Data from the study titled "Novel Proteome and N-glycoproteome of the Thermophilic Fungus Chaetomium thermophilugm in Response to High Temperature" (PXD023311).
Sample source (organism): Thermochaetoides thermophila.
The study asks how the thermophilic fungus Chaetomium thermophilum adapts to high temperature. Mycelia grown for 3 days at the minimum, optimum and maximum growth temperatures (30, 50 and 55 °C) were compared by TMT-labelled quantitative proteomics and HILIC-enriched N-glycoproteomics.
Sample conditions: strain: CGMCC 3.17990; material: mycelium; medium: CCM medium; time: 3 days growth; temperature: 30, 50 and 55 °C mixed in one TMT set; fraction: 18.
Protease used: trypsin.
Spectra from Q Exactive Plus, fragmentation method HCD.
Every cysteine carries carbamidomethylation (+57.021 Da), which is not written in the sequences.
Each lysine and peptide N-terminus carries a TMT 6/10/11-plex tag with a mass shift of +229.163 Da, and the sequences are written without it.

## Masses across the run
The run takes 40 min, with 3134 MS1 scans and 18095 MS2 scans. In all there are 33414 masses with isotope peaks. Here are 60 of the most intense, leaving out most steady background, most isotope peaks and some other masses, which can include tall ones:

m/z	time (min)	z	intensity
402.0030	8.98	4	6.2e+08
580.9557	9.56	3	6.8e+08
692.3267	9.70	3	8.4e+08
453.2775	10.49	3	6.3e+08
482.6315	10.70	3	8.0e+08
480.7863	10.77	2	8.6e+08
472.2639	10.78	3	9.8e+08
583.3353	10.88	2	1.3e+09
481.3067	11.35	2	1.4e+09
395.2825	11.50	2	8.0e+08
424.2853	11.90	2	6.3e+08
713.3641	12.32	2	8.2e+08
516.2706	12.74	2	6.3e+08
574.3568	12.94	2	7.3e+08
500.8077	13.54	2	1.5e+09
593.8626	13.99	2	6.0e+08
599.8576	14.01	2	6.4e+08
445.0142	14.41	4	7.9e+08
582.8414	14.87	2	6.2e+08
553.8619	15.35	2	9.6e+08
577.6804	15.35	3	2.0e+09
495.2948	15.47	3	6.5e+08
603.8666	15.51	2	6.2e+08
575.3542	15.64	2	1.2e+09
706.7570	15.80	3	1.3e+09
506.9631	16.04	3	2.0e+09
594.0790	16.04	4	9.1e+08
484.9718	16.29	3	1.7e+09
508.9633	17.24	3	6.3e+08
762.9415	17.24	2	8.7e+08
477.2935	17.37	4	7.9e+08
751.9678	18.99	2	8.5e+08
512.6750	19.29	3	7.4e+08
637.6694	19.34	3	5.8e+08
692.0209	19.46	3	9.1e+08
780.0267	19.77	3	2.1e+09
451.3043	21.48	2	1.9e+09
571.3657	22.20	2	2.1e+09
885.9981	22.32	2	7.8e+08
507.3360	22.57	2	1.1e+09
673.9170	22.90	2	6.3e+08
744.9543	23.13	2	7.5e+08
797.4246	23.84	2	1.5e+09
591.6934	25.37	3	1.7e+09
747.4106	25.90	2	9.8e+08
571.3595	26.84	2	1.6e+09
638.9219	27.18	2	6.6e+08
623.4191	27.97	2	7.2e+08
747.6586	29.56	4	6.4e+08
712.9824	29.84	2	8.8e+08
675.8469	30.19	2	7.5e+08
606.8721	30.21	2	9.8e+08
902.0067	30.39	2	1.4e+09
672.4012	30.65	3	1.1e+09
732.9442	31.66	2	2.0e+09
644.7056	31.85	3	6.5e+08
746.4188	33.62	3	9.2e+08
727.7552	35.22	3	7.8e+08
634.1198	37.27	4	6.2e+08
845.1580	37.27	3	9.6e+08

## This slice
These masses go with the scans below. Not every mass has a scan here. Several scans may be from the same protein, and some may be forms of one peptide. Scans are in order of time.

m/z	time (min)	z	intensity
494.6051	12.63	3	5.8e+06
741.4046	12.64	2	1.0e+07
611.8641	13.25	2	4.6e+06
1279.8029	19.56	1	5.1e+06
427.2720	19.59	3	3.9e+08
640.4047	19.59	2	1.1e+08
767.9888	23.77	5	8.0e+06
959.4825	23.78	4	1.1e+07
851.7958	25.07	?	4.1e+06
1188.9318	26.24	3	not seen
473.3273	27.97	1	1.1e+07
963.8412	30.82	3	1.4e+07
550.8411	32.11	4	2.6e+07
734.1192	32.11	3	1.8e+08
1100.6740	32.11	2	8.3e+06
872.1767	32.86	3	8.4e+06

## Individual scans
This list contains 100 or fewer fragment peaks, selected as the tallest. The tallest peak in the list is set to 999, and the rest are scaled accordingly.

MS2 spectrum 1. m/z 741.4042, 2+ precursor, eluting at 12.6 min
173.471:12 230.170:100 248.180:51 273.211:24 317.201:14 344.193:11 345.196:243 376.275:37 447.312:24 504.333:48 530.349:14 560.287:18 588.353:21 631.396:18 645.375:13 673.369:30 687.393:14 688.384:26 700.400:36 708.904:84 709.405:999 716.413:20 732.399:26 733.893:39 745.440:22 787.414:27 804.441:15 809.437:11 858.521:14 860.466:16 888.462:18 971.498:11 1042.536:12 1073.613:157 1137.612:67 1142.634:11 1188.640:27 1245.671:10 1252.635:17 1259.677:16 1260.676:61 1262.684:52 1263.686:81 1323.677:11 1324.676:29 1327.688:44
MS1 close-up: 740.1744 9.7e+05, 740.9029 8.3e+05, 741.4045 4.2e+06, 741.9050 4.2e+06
Labelled peaks: 376.275 y1 +K | 447.312 y2 +A | 809.437 y5 +NTM[Oxidation] | 1137.612 y9 | 345.196 b1 +N[Deamidated] | 560.287 b4 +GSA | 673.369 b5 +L | 787.414 b6 +N | 888.462 b7 +T | 530.349 y3-64 | 631.396 y4-64 | 745.440 y5-64 | 858.521 y6-64 | 1073.613 y9-64 | 971.498 b8-64 | 1042.536 b9-64 | 317.201 a1 | 645.375 a5 | 860.466 a7 | 709.405 precursor-64^2 | 732.399 precursor-18^2 | 230.170 cleaved tag
Match: N[Deamidated]GSALNTM[Oxidation]AK (confidence 0.99)
Protein: Aconitate hydratase, mitochondrial (CTHT_0048840, G0SB45, Chaetomium thermophilum)

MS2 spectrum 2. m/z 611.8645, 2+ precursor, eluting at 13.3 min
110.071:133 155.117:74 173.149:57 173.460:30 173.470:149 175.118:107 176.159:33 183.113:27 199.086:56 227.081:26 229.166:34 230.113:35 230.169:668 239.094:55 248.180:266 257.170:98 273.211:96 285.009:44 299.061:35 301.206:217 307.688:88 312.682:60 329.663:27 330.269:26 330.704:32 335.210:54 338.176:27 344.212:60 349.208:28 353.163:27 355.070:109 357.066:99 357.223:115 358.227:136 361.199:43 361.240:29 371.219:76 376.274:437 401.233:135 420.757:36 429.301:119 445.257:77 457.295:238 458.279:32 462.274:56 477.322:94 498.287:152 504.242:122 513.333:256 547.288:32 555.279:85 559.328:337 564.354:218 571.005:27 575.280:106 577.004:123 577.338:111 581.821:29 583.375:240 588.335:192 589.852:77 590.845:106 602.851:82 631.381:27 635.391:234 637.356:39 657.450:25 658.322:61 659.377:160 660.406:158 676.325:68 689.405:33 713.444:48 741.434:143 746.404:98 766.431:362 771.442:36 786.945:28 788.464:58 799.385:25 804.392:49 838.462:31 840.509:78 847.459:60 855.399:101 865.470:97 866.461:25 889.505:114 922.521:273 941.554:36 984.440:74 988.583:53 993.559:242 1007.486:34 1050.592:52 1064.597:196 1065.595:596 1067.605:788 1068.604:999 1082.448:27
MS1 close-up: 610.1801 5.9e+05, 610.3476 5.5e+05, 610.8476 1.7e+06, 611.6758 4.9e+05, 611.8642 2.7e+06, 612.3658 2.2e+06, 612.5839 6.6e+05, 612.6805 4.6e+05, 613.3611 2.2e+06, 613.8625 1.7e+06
Labelled peaks: 376.274 y1 +K | 477.322 y2 +T | 564.354 y3 +S | 635.391 y4 +A | 766.431 y5 +M | 922.521 y7 +GV | 301.206 b1 +A | 358.227 b2 +G | 457.295 b3 +V | 588.335 b4 +M | 659.377 b5 +A | 746.404 b6 +S | 847.459 b7 +T | 273.211 a1 | 429.301 a3 | 631.381 a5 | 230.169 cleaved tag
Match: AGVMASTK (confidence 0.99)
Protein: ribonucleoside-diphosphate reductase (CTHT_0071060, G0SFJ5, Chaetomium thermophilum)

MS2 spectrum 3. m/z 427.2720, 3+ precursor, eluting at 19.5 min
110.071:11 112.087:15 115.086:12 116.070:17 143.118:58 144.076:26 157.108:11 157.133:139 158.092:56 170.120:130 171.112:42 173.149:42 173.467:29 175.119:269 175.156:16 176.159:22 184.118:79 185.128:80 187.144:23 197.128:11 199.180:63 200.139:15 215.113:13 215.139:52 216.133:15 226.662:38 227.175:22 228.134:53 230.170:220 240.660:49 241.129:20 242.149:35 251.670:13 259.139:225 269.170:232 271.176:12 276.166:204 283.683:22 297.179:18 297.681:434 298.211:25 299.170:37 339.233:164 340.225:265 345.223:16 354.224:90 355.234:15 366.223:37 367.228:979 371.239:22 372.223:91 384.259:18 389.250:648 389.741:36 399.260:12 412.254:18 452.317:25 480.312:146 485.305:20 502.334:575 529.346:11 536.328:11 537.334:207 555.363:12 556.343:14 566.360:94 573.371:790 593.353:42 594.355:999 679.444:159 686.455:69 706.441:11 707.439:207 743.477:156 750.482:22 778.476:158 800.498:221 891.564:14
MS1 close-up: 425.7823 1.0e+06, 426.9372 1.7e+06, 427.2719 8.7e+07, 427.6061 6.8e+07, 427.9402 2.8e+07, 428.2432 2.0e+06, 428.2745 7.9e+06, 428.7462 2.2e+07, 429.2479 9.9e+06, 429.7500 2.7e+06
Labelled peaks: 175.119 y1 +R | 276.166 y2 +T | 389.250 y3 +I | 502.334 y4 +I | 251.670 y4^2 | 573.371 y5 +A | 686.455 y6 +L | 743.477 y7 +G | 800.498 y8 +G | 367.228 b1 +H | 184.118 b1^2 | 480.312 b2 +L | 240.660 b2^2 | 537.334 b3 +G | 269.170 b3^2 | 594.355 b4 +G | 297.681 b4^2 | 707.439 b5 +L | 354.224 b5^2 | 778.476 b6 +A | 389.741 b6^2 | 891.564 b7 +I | 157.108 y1-18 | 158.092 y1-17 | 259.139 y2-17 | 371.239 y3-18 | 372.223 y3-17 | 485.305 y4-17 | 555.363 y5-18 | 556.343 y5-17 | 339.233 a1 | 452.317 a2 | 566.360 a4 | 679.444 a5 | 750.482 a6 | 143.118 internal LG-28 | 157.133 internal LA-28 | 171.112 internal LG | 185.128 internal LA | 187.144 internal IT-28 | 197.128 internal IT-18 | 199.180 internal II-28 | 215.139 internal IT | 227.175 internal II | 228.134 internal LGG | 242.149 internal GLA | 298.211 internal LAI | 299.170 internal GGLA | 355.234 internal GLAI | 399.260 internal AIIT | 110.071 immonium H | 112.087 immonium R-17 | 230.170 cleaved tag
Match: HLGGLAIITR (confidence 0.99)
Protein: Aconitate hydratase, mitochondrial (CTHT_0048840, G0SB45, Chaetomium thermophilum)

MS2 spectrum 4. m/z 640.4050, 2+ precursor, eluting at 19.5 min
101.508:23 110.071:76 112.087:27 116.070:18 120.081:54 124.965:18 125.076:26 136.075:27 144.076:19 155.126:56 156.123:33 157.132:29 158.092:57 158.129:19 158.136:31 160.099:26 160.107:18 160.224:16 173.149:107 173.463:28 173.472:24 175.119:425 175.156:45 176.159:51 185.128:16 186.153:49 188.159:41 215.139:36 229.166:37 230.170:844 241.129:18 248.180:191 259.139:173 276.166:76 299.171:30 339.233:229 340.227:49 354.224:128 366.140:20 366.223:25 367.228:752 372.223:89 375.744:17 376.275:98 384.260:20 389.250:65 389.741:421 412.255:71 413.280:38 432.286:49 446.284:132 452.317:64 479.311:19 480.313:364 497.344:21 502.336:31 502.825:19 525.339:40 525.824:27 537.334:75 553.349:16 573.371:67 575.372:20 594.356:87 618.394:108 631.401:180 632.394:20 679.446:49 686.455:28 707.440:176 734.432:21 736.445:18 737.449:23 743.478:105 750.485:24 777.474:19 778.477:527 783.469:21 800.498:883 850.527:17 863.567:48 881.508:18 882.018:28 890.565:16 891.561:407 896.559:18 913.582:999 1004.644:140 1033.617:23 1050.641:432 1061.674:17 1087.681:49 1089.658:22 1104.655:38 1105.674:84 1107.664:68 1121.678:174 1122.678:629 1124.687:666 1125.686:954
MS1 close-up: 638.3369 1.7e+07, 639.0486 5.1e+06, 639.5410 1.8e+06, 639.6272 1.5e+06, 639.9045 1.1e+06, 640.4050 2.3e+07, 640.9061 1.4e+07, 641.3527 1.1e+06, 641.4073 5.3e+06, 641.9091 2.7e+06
The same neutral mass as scan 3, at another charge and at about the same time. The peaks in common include scan 3's y1, y2, y3, y4, y5, y6, y7 and y8.
Labelled peaks: 175.119 y1 +R | 276.166 y2 +T | 389.250 y3 +I | 502.336 y4 +I | 573.371 y5 +A | 686.455 y6 +L | 743.478 y7 +G | 800.498 y8 +G | 913.582 y9 +L | 367.228 b1 +H | 480.313 b2 +L | 537.334 b3 +G | 594.356 b4 +G | 707.440 b5 +L | 354.224 b5^2 | 778.477 b6 +A | 389.741 b6^2 | 891.561 b7 +I | 446.284 b7^2 | 1004.644 b8 +I | 502.825 b8^2 | 553.349 b9^2 +T | 158.092 y1-17 | 259.139 y2-17 | 372.223 y3-17 | 783.469 y8-17 | 896.559 y9-17 | 1087.681 b9-18 | 339.233 a1 | 452.317 a2 | 679.446 a5 | 750.485 a6 | 863.567 a7 | 631.401 precursor-18^2 | 157.132 internal LA-28 | 185.128 internal LA | 215.139 internal IT | 299.171 internal GGLA | 110.071 immonium H | 112.087 immonium R-17 | 230.170 cleaved tag
Match: HLGGLAIITR (confidence 0.99)
Protein: Aconitate hydratase, mitochondrial (CTHT_0048840, G0SB45, Chaetomium thermophilum)

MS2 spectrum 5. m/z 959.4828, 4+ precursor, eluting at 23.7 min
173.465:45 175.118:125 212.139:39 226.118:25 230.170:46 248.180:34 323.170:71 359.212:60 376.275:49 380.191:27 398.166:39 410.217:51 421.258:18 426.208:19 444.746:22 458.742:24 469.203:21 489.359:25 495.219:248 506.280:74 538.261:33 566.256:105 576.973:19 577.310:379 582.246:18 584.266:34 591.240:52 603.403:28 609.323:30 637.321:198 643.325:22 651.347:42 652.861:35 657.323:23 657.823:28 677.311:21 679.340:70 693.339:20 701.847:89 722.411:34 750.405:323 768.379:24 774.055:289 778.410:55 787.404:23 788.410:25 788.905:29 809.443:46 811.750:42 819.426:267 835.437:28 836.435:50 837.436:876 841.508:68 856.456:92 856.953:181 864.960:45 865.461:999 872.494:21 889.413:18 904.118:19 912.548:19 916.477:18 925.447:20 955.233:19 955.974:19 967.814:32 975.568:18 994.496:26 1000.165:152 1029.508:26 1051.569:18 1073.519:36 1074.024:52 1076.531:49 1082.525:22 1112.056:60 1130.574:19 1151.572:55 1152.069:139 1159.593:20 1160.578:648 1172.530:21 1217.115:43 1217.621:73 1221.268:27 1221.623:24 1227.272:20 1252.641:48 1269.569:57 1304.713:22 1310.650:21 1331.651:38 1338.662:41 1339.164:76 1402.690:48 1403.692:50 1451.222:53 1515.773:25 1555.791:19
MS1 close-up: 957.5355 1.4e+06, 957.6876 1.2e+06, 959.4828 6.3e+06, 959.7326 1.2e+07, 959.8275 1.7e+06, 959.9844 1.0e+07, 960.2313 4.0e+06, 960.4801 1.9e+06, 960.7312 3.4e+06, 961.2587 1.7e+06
Labelled peaks: 175.118 y1 +R | 841.508 y5 | 421.258 y5^2 | 912.548 y6 +A | 1304.713 y9 +TYQ | 652.861 y9^2 | 865.461 y13^2 | 577.310 y13^3 | 1076.531 y17^2 | 1112.056 y18^2 +A | 1160.578 y19^2 +P | 774.055 y19^3 | 1217.115 y20^2 +L | 811.750 y20^3 | 1252.641 y21^2 +A | 1338.662 y23^2 +GD | 1451.222 y25^2 +PQ | 967.814 y25^3 | 1000.165 y26^3 +P | 359.212 b1 +E | 506.280 b2 +F | 637.321 b3 +M | 750.405 b4 +L | 837.436 b5 +S | 1159.593 b8 +PPQ | 1331.651 b10 +GD | 1402.690 b11 +A | 1515.773 b12 +L | 856.456 y13-18^2 | 856.953 y13-17^2 | 1151.572 y19-18^2 | 1152.069 y19-17^2 | 819.426 b5-18 | 916.477 b6-18 | 609.323 a3 | 722.411 a4 | 809.443 a5 | 955.233 precursor-17^4 | 226.118 internal PQ | 323.170 internal PPQ | 380.191 internal PPQG | 398.166 internal PQGD | 426.208 internal DPGR | 469.203 internal PQGDA | 495.219 internal PPQGD | 566.256 internal PPQGDA | 591.240 internal PAGSYD | 230.170 cleaved tag | 1217.621 y20^2 iso1 | 1339.164 y23^2 iso1 | 1403.692 b11 iso1
Match: EFMLSPPQGDALPAGSYDPGRDTYQAPPKDR (confidence 0.99)
Protein: Aconitate hydratase, mitochondrial (CTHT_0048840, G0SB45, Chaetomium thermophilum)

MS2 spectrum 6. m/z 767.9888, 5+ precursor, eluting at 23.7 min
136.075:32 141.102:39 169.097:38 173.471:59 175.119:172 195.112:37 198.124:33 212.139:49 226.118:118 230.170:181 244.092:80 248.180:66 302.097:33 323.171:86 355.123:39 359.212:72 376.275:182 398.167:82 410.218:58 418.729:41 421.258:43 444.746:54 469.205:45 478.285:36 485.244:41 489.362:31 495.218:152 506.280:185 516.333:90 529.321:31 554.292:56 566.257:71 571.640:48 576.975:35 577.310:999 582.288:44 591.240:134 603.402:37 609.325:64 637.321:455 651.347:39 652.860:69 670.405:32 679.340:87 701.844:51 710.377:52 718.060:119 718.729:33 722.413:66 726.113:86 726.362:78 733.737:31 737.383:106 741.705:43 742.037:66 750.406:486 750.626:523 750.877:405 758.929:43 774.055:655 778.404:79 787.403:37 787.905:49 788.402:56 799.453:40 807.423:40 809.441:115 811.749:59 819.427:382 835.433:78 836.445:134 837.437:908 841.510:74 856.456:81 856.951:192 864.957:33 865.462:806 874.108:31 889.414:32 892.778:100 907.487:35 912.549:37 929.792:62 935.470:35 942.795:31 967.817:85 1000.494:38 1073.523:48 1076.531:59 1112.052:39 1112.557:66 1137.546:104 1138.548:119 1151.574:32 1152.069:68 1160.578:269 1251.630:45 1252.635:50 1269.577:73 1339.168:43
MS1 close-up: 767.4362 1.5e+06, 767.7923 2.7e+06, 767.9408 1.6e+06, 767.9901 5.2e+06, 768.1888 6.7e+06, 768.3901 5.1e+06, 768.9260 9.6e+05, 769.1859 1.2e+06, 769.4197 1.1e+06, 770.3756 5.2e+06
Labelled peaks: 175.119 y1 +R | 841.510 y5 | 421.258 y5^2 | 912.549 y6 +A | 652.860 y9^2 +TYQ | 710.377 y10^2 +D | 865.462 y13^2 +PGR | 577.310 y13^3 | 1076.531 y17^2 | 1112.052 y18^2 +A | 741.705 y18^3 | 1160.578 y19^2 +P | 774.055 y19^3 | 811.749 y20^3 +L | 1252.635 y21^2 +A | 835.433 y21^3 | 892.778 y23^3 +GD | 935.470 y24^3 +Q | 967.817 y25^3 +P | 359.212 b1 +E | 506.280 b2 +F | 637.321 b3 +M | 750.406 b4 +L | 837.437 b5 +S | 856.456 y13-18^2 | 856.951 y13-17^2 | 1151.574 y19-18^2 | 1152.069 y19-17^2 | 819.427 b5-18 | 478.285 a2 | 609.325 a3 | 722.413 a4 | 809.441 a5 | 141.102 internal PA-28 | 169.097 internal PA | 195.112 internal PP | 198.124 internal PQ-28 | 226.118 internal PQ | 244.092 internal GDA | 323.171 internal PPQ | 398.167 internal PQGD | 469.205 internal PQGDA | 495.218 internal PPQGD | 566.257 internal PPQGDA | 582.288 internal PQGDAL | 591.240 internal PAGSYD | 136.075 immonium Y | 230.170 cleaved tag | 742.037 y18^3 iso1 | 1112.557 y18^2 iso1
Match: EFMLSPPQGDALPAGSYDPGRDTYQAPPKDR with an M+1 precursor (confidence 0.99)
Protein: Aconitate hydratase, mitochondrial (CTHT_0048840, G0SB45, Chaetomium thermophilum)

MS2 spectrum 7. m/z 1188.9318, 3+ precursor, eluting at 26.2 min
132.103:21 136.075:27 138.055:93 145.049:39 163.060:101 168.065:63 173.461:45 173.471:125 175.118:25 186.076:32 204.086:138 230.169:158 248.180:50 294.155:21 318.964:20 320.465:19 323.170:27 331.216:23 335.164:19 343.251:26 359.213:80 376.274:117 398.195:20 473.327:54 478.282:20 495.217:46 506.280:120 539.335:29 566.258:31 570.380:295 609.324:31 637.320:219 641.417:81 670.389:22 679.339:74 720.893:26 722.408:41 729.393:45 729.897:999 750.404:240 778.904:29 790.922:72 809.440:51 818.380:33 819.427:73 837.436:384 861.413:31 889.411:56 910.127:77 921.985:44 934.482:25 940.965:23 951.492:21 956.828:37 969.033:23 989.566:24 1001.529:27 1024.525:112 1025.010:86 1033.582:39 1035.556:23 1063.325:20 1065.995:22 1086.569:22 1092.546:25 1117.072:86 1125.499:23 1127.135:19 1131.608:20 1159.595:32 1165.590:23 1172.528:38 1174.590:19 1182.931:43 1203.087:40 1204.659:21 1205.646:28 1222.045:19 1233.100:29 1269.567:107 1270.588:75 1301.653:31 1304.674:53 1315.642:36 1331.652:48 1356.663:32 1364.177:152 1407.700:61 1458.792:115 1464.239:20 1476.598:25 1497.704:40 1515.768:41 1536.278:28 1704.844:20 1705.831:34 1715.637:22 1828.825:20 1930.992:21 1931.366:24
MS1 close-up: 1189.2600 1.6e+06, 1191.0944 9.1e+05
Labelled peaks: 376.274 y1 +K | 473.327 y2 +P | 570.380 y3 +P | 641.417 y4 +A | 1033.582 y7 +TYQ | 1458.792 y11 | 729.897 y11^2 | 940.965 y15^2 | 1025.010 y17^2 +PA | 1117.072 y19^2 +AL | 1174.590 y20^2 +D | 1203.087 y21^2 +G | 1315.642 y23^2 +PQ | 1364.177 y24^2 +P | 1407.700 y25^2 +S | 1464.239 y26^2 +L | 359.213 b1 +E | 506.280 b2 +F | 637.320 b3 +M | 750.404 b4 +L | 837.436 b5 +S | 934.482 b6 +P | 1159.595 b8 +PQ | 1331.652 b10 +GD | 1515.768 b12 +AL | 1497.704 b26^2 | 720.893 y11-18^2 | 778.904 y12-17^2 | 1165.590 y20-18^2 | 819.427 b5-18 | 331.216 a1 | 478.282 a2 | 609.324 a3 | 722.408 a4 | 809.440 a5 | 1131.608 a8 | 1182.931 precursor-17^3 | 323.170 internal PPQ | 495.217 internal PPQGD | 566.258 internal PPQGDA | 136.075 immonium Y | 230.169 cleaved tag
Match: EFMLSPPQGDALPAGSYDPGRDTYQAPPK with an M+1 precursor (confidence 0.99)
Protein: Aconitate hydratase, mitochondrial (CTHT_0048840, G0SB45, Chaetomium thermophilum)

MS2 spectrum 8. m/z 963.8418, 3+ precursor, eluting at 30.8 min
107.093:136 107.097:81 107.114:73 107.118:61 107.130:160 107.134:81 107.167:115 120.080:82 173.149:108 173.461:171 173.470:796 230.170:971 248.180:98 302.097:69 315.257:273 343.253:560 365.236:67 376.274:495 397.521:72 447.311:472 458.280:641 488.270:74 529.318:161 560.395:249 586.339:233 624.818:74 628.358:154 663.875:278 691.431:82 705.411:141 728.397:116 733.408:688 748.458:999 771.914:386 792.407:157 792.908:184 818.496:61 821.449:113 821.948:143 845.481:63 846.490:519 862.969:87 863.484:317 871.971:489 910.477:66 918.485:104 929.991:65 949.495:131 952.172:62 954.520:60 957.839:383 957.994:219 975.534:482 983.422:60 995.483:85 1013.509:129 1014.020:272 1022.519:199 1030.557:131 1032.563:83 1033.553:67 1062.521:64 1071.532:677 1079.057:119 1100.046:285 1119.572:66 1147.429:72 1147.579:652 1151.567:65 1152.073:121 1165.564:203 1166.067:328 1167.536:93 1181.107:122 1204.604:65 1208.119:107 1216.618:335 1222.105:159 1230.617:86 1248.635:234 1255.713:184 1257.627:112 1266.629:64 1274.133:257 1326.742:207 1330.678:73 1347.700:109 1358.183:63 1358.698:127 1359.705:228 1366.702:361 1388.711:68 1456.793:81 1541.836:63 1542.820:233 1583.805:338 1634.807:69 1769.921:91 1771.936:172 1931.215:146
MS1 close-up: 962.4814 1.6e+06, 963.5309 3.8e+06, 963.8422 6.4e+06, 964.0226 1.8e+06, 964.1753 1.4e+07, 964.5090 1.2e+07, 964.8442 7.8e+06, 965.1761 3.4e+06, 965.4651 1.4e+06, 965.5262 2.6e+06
Labelled peaks: 376.274 y1 +K | 447.311 y2 +A | 560.395 y3 +L | 1274.133 y20^2 | 343.253 b1 +L | 1165.564 b18^2 | 1222.105 b19^2 +L | 1257.627 b20^2 +A | 862.969 y13-18^2 | 315.257 a1 | 957.839 precursor-18^3 | 120.080 immonium F | 230.170 cleaved tag | 1166.067 b18^2 iso1
Match: LYDPNMPSSLPFHVFMSHLAK (confidence 0.60) or none of these (confidence 0.40)
Protein: RING-type E3 ubiquitin transferase (CTHT_0040080, G0S8R6, Chaetomium thermophilum), if the peptide is right

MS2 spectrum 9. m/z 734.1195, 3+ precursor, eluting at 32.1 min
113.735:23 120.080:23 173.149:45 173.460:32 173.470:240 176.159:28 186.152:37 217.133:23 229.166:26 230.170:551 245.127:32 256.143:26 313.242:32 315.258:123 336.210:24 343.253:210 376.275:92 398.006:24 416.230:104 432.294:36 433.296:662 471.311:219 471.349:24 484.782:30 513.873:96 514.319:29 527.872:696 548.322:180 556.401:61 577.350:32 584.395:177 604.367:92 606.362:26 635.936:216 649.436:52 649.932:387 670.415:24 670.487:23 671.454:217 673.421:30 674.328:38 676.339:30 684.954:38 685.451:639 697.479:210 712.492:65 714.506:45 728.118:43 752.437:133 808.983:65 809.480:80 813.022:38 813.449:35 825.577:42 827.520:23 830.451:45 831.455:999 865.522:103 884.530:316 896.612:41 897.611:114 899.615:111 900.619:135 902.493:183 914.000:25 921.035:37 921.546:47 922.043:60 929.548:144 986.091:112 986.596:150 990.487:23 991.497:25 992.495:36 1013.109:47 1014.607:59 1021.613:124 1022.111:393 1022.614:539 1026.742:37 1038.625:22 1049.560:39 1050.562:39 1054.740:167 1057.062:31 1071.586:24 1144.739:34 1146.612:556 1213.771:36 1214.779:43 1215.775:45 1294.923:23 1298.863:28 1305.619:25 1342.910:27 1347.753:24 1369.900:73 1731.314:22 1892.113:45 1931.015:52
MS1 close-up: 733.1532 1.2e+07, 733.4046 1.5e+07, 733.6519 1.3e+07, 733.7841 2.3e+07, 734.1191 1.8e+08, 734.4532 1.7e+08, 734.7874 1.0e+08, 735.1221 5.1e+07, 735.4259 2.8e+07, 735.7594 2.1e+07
Labelled peaks: 376.275 y1 +K | 433.296 y2 +G | 548.322 y3 +D | 831.455 y5 +PW | 416.230 y5^2 | 902.493 y6 +A | 1049.560 y7 +F | 1146.612 y8 +P | 752.437 y9^2 +K | 808.983 y10^2 +L | 865.522 y11^2 +I | 577.350 y11^3 | 929.548 y12^2 +Q | 343.253 b1 +L | 471.311 b2 +Q | 584.395 b3 +I | 697.479 b4 +L | 1054.740 b5 +K | 527.872 b5^2 | 1298.863 b7 +PF | 649.932 b7^2 | 1369.900 b8 +A | 685.451 b8^2 | 884.530 b11^2 +PWD | 813.449 y5-18 | 921.035 y12-17^2 | 315.258 a1 | 556.401 a3 | 1026.742 a5 | 728.118 precursor-18^3 | 217.133 internal PF-28 | 245.127 internal PF | 471.349 internal LK | 673.421 internal KPFA | 712.492 internal QILK | 120.080 immonium F | 230.170 cleaved tag | 809.480 y10^2 iso1 | 1050.562 y7 iso1
Match: LQILKPFAPWDGK (confidence 0.99)
Protein: Aconitate hydratase, mitochondrial (CTHT_0048840, G0SB45, Chaetomium thermophilum)

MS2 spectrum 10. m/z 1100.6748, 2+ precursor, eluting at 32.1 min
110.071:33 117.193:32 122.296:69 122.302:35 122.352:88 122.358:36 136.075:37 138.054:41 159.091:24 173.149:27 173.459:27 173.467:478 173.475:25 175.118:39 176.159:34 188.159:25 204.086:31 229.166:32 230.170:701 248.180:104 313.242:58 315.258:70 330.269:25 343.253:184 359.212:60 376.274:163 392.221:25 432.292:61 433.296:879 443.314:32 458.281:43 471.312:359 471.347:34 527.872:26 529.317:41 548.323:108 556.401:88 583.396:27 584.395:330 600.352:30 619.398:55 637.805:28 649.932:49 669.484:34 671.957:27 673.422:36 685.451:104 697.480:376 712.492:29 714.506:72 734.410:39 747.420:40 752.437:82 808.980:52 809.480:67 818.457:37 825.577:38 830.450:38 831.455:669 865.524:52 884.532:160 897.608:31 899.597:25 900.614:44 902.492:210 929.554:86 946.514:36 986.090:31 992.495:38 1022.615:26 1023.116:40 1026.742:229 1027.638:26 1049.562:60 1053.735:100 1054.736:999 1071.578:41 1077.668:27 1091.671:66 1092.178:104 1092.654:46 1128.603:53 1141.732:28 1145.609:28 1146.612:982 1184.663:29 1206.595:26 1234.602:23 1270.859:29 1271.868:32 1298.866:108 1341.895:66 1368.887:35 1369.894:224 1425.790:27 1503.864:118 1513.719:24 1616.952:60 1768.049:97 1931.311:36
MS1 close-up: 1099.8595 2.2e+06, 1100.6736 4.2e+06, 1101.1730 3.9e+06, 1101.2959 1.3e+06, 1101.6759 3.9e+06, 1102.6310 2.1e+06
Same neutral mass as scan 9, at another charge and at about the same time. The peaks in common include that scan's y5, y6, y7, y8, y9^2, y10^2, y11^2 and y12^2.
Labelled peaks: 376.274 y1 +K | 433.296 y2 +G | 548.323 y3 +D | 831.455 y5 +PW | 902.492 y6 +A | 1049.562 y7 +F | 1146.612 y8 +P | 1503.864 y9 +K | 752.437 y9^2 | 1616.952 y10 +L | 808.980 y10^2 | 865.524 y11^2 +I | 929.554 y12^2 +Q | 343.253 b1 +L | 471.312 b2 +Q | 584.395 b3 +I | 697.480 b4 +L | 1054.736 b5 +K | 1298.866 b7 +PF | 649.932 b7^2 | 1369.894 b8 +A | 685.451 b8^2 | 1768.049 b11 +PWD | 884.532 b11^2 | 1128.603 y8-18 | 315.258 a1 | 443.314 a2 | 556.401 a3 | 669.484 a4 | 1026.742 a5 | 1270.859 a7 | 1341.895 a8 | 1091.671 precursor-18^2 | 471.347 internal LK | 673.422 internal KPFA | 712.492 internal QILK | 159.091 immonium W | 230.170 cleaved tag | 809.480 y10^2 iso1 | 1092.178 precursor-18^2 iso1 | 1271.868 a7 iso1
Match: LQILKPFAPWDGK (confidence 0.99)
Protein: Aconitate hydratase, mitochondrial (CTHT_0048840, G0SB45, Chaetomium thermophilum)

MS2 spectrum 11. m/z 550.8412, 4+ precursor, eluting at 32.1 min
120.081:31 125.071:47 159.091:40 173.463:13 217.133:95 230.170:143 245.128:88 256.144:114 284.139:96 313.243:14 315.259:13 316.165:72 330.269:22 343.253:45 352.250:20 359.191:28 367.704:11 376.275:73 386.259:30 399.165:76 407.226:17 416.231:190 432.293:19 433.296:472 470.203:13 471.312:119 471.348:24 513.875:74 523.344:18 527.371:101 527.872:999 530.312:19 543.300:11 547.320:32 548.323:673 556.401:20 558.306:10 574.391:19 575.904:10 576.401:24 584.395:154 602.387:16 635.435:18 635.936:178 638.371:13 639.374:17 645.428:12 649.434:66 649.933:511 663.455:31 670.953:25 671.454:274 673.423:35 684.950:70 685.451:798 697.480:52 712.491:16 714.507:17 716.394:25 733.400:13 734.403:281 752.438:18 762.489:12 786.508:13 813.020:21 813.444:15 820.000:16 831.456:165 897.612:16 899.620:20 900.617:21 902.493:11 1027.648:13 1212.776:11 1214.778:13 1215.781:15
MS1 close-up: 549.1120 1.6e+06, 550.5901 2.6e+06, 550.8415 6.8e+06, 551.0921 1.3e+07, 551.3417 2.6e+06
Same neutral mass as scan 10, at another charge and at about the same time. Recurring here: scan 10's b7^2, b8^2, y1, y2, y3, y5, y6 and y9^2.
Labelled peaks: 376.275 y1 +K | 433.296 y2 +G | 548.323 y3 +D | 734.403 y4 +W | 367.704 y4^2 | 831.456 y5 +P | 416.231 y5^2 | 902.493 y6 +A | 752.438 y9^2 +KPF | 343.253 b1 +L | 471.312 b2 +Q | 584.395 b3 +I | 697.480 b4 +L | 527.872 b5^2 +K | 576.401 b6^2 +P | 649.933 b7^2 +F | 685.451 b8^2 +A | 530.312 y3-18 | 716.394 y4-18 | 359.191 y4-17^2 | 813.444 y5-18 | 407.226 y5-18^2 | 315.259 a1 | 556.401 a3 | 217.133 internal PF-28 | 245.128 internal PF | 256.144 internal PW-28 | 284.139 internal PW | 316.165 internal PFA | 399.165 internal PWD | 470.203 internal APWD | 471.348 internal LK | 602.387 internal KPF | 673.423 internal KPFA | 712.491 internal QILK | 120.081 immonium F | 159.091 immonium W | 230.170 cleaved tag
Match: LQILKPFAPWDGK (confidence 0.99)
Protein: Aconitate hydratase, mitochondrial (CTHT_0048840, G0SB45, Chaetomium thermophilum)

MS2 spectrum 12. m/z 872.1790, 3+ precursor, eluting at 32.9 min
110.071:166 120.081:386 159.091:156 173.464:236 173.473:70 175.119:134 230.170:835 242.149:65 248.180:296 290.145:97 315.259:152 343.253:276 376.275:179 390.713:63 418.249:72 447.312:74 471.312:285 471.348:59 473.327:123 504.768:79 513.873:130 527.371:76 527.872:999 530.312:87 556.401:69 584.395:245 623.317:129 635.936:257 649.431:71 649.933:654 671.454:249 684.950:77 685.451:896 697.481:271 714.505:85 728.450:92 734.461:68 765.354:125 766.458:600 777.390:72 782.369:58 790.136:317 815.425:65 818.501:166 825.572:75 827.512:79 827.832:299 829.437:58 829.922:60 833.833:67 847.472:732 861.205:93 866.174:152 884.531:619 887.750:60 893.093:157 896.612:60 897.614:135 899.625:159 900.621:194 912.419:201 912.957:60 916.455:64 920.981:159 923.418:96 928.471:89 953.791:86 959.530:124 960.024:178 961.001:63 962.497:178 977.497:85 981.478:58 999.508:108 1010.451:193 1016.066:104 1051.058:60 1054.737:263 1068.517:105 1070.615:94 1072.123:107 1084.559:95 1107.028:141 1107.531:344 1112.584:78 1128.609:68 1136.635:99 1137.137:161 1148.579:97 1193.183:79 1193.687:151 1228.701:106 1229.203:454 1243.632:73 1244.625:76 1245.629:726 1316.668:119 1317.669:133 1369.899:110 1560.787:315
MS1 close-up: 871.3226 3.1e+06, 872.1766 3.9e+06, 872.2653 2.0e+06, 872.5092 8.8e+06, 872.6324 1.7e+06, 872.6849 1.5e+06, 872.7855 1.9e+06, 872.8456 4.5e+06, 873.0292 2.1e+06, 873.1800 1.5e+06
Compared with scan 9, the neutral mass is about 414.18 Da heavier. Recurring here: that scan's b3, b4, b5, b5^2, b7^2, b8, b8^2 and b11^2. Shifted by that mass, divided by the ion's charge: scan 9's y2 to 847.472 (y6 here), y3 to 962.497 (y7 here), y5 to 1245.629 (y9 here), y5^2 to 623.317 (y9^2 here), y6 to 1316.668 (y10 here).
Labelled peaks: 847.472 y6 | 962.497 y7 +D | 1148.579 y8 +W | 1245.629 y9 +P | 623.317 y9^2 | 1316.668 y10 +A | 1560.787 y12 +PF | 959.530 y13^2 +K | 1016.066 y14^2 +L | 1136.635 y16^2 +QI | 343.253 b1 +L | 471.312 b2 +Q | 584.395 b3 +I | 697.481 b4 +L | 1054.737 b5 +K | 527.872 b5^2 | 649.933 b7^2 +PF | 1369.899 b8 +A | 685.451 b8^2 | 884.531 b11^2 +PWD | 818.501 b10-17^2 | 315.259 a1 | 556.401 a3 | 866.174 precursor-18^3 | 242.149 internal QI | 471.348 internal LK | 530.312 internal DGK | 928.471 internal PWDGKD | 120.081 immonium F | 159.091 immonium W | 230.170 cleaved tag | 960.024 y13^2 iso1 | 1137.137 y16^2 iso1 | 1317.669 y10 iso1
Match: LQILKPFAPWDGKDAID (confidence 0.99)
Protein: Aconitate hydratase, mitochondrial (CTHT_0048840, G0SB45, Chaetomium thermophilum)

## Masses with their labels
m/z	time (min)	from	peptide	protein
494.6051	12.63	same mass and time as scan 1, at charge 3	N[Deamidated]GSALNTM[Oxidation]AK	Aconitate hydratase, mitochondrial (G0SB45)
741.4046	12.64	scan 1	N[Deamidated]GSALNTM[Oxidation]AK	Aconitate hydratase, mitochondrial (G0SB45)
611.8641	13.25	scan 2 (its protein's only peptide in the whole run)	AGVMASTK	ribonucleoside-diphosphate reductase (G0SFJ5) (rests on one peptide)
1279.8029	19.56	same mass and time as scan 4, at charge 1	HLGGLAIITR	Aconitate hydratase, mitochondrial (G0SB45)
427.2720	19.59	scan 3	HLGGLAIITR	Aconitate hydratase, mitochondrial (G0SB45)
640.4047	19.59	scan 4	HLGGLAIITR	Aconitate hydratase, mitochondrial (G0SB45)
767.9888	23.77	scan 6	EFMLSPPQGDALPAGSYDPGRDTYQAPPKDR with an M+1 precursor	Aconitate hydratase, mitochondrial (G0SB45)
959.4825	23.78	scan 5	EFMLSPPQGDALPAGSYDPGRDTYQAPPKDR	Aconitate hydratase, mitochondrial (G0SB45)
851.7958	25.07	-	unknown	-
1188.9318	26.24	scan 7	EFMLSPPQGDALPAGSYDPGRDTYQAPPK with an M+1 precursor	Aconitate hydratase, mitochondrial (G0SB45)
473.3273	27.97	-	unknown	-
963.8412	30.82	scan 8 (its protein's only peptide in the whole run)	LYDPNMPSSLPFHVFMSHLAK (uncertain)	RING-type E3 ubiquitin transferase (G0S8R6), if the peptide is right (rests on one peptide)
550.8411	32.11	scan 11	LQILKPFAPWDGK	Aconitate hydratase, mitochondrial (G0SB45)
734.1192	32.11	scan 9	LQILKPFAPWDGK	Aconitate hydratase, mitochondrial (G0SB45)
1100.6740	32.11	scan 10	LQILKPFAPWDGK	Aconitate hydratase, mitochondrial (G0SB45)
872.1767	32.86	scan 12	LQILKPFAPWDGKDAID	Aconitate hydratase, mitochondrial (G0SB45)

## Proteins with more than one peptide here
- Scans 1, 3, 4, 5, 6, 7, 9, 10, 11 and 12: 6 peptides of Aconitate hydratase, mitochondrial (CTHT_0048840, G0SB45, Chaetomium thermophilum). These scans cover residues 505-535, 549-565, 664-673 and 751-760 of its 764 residues.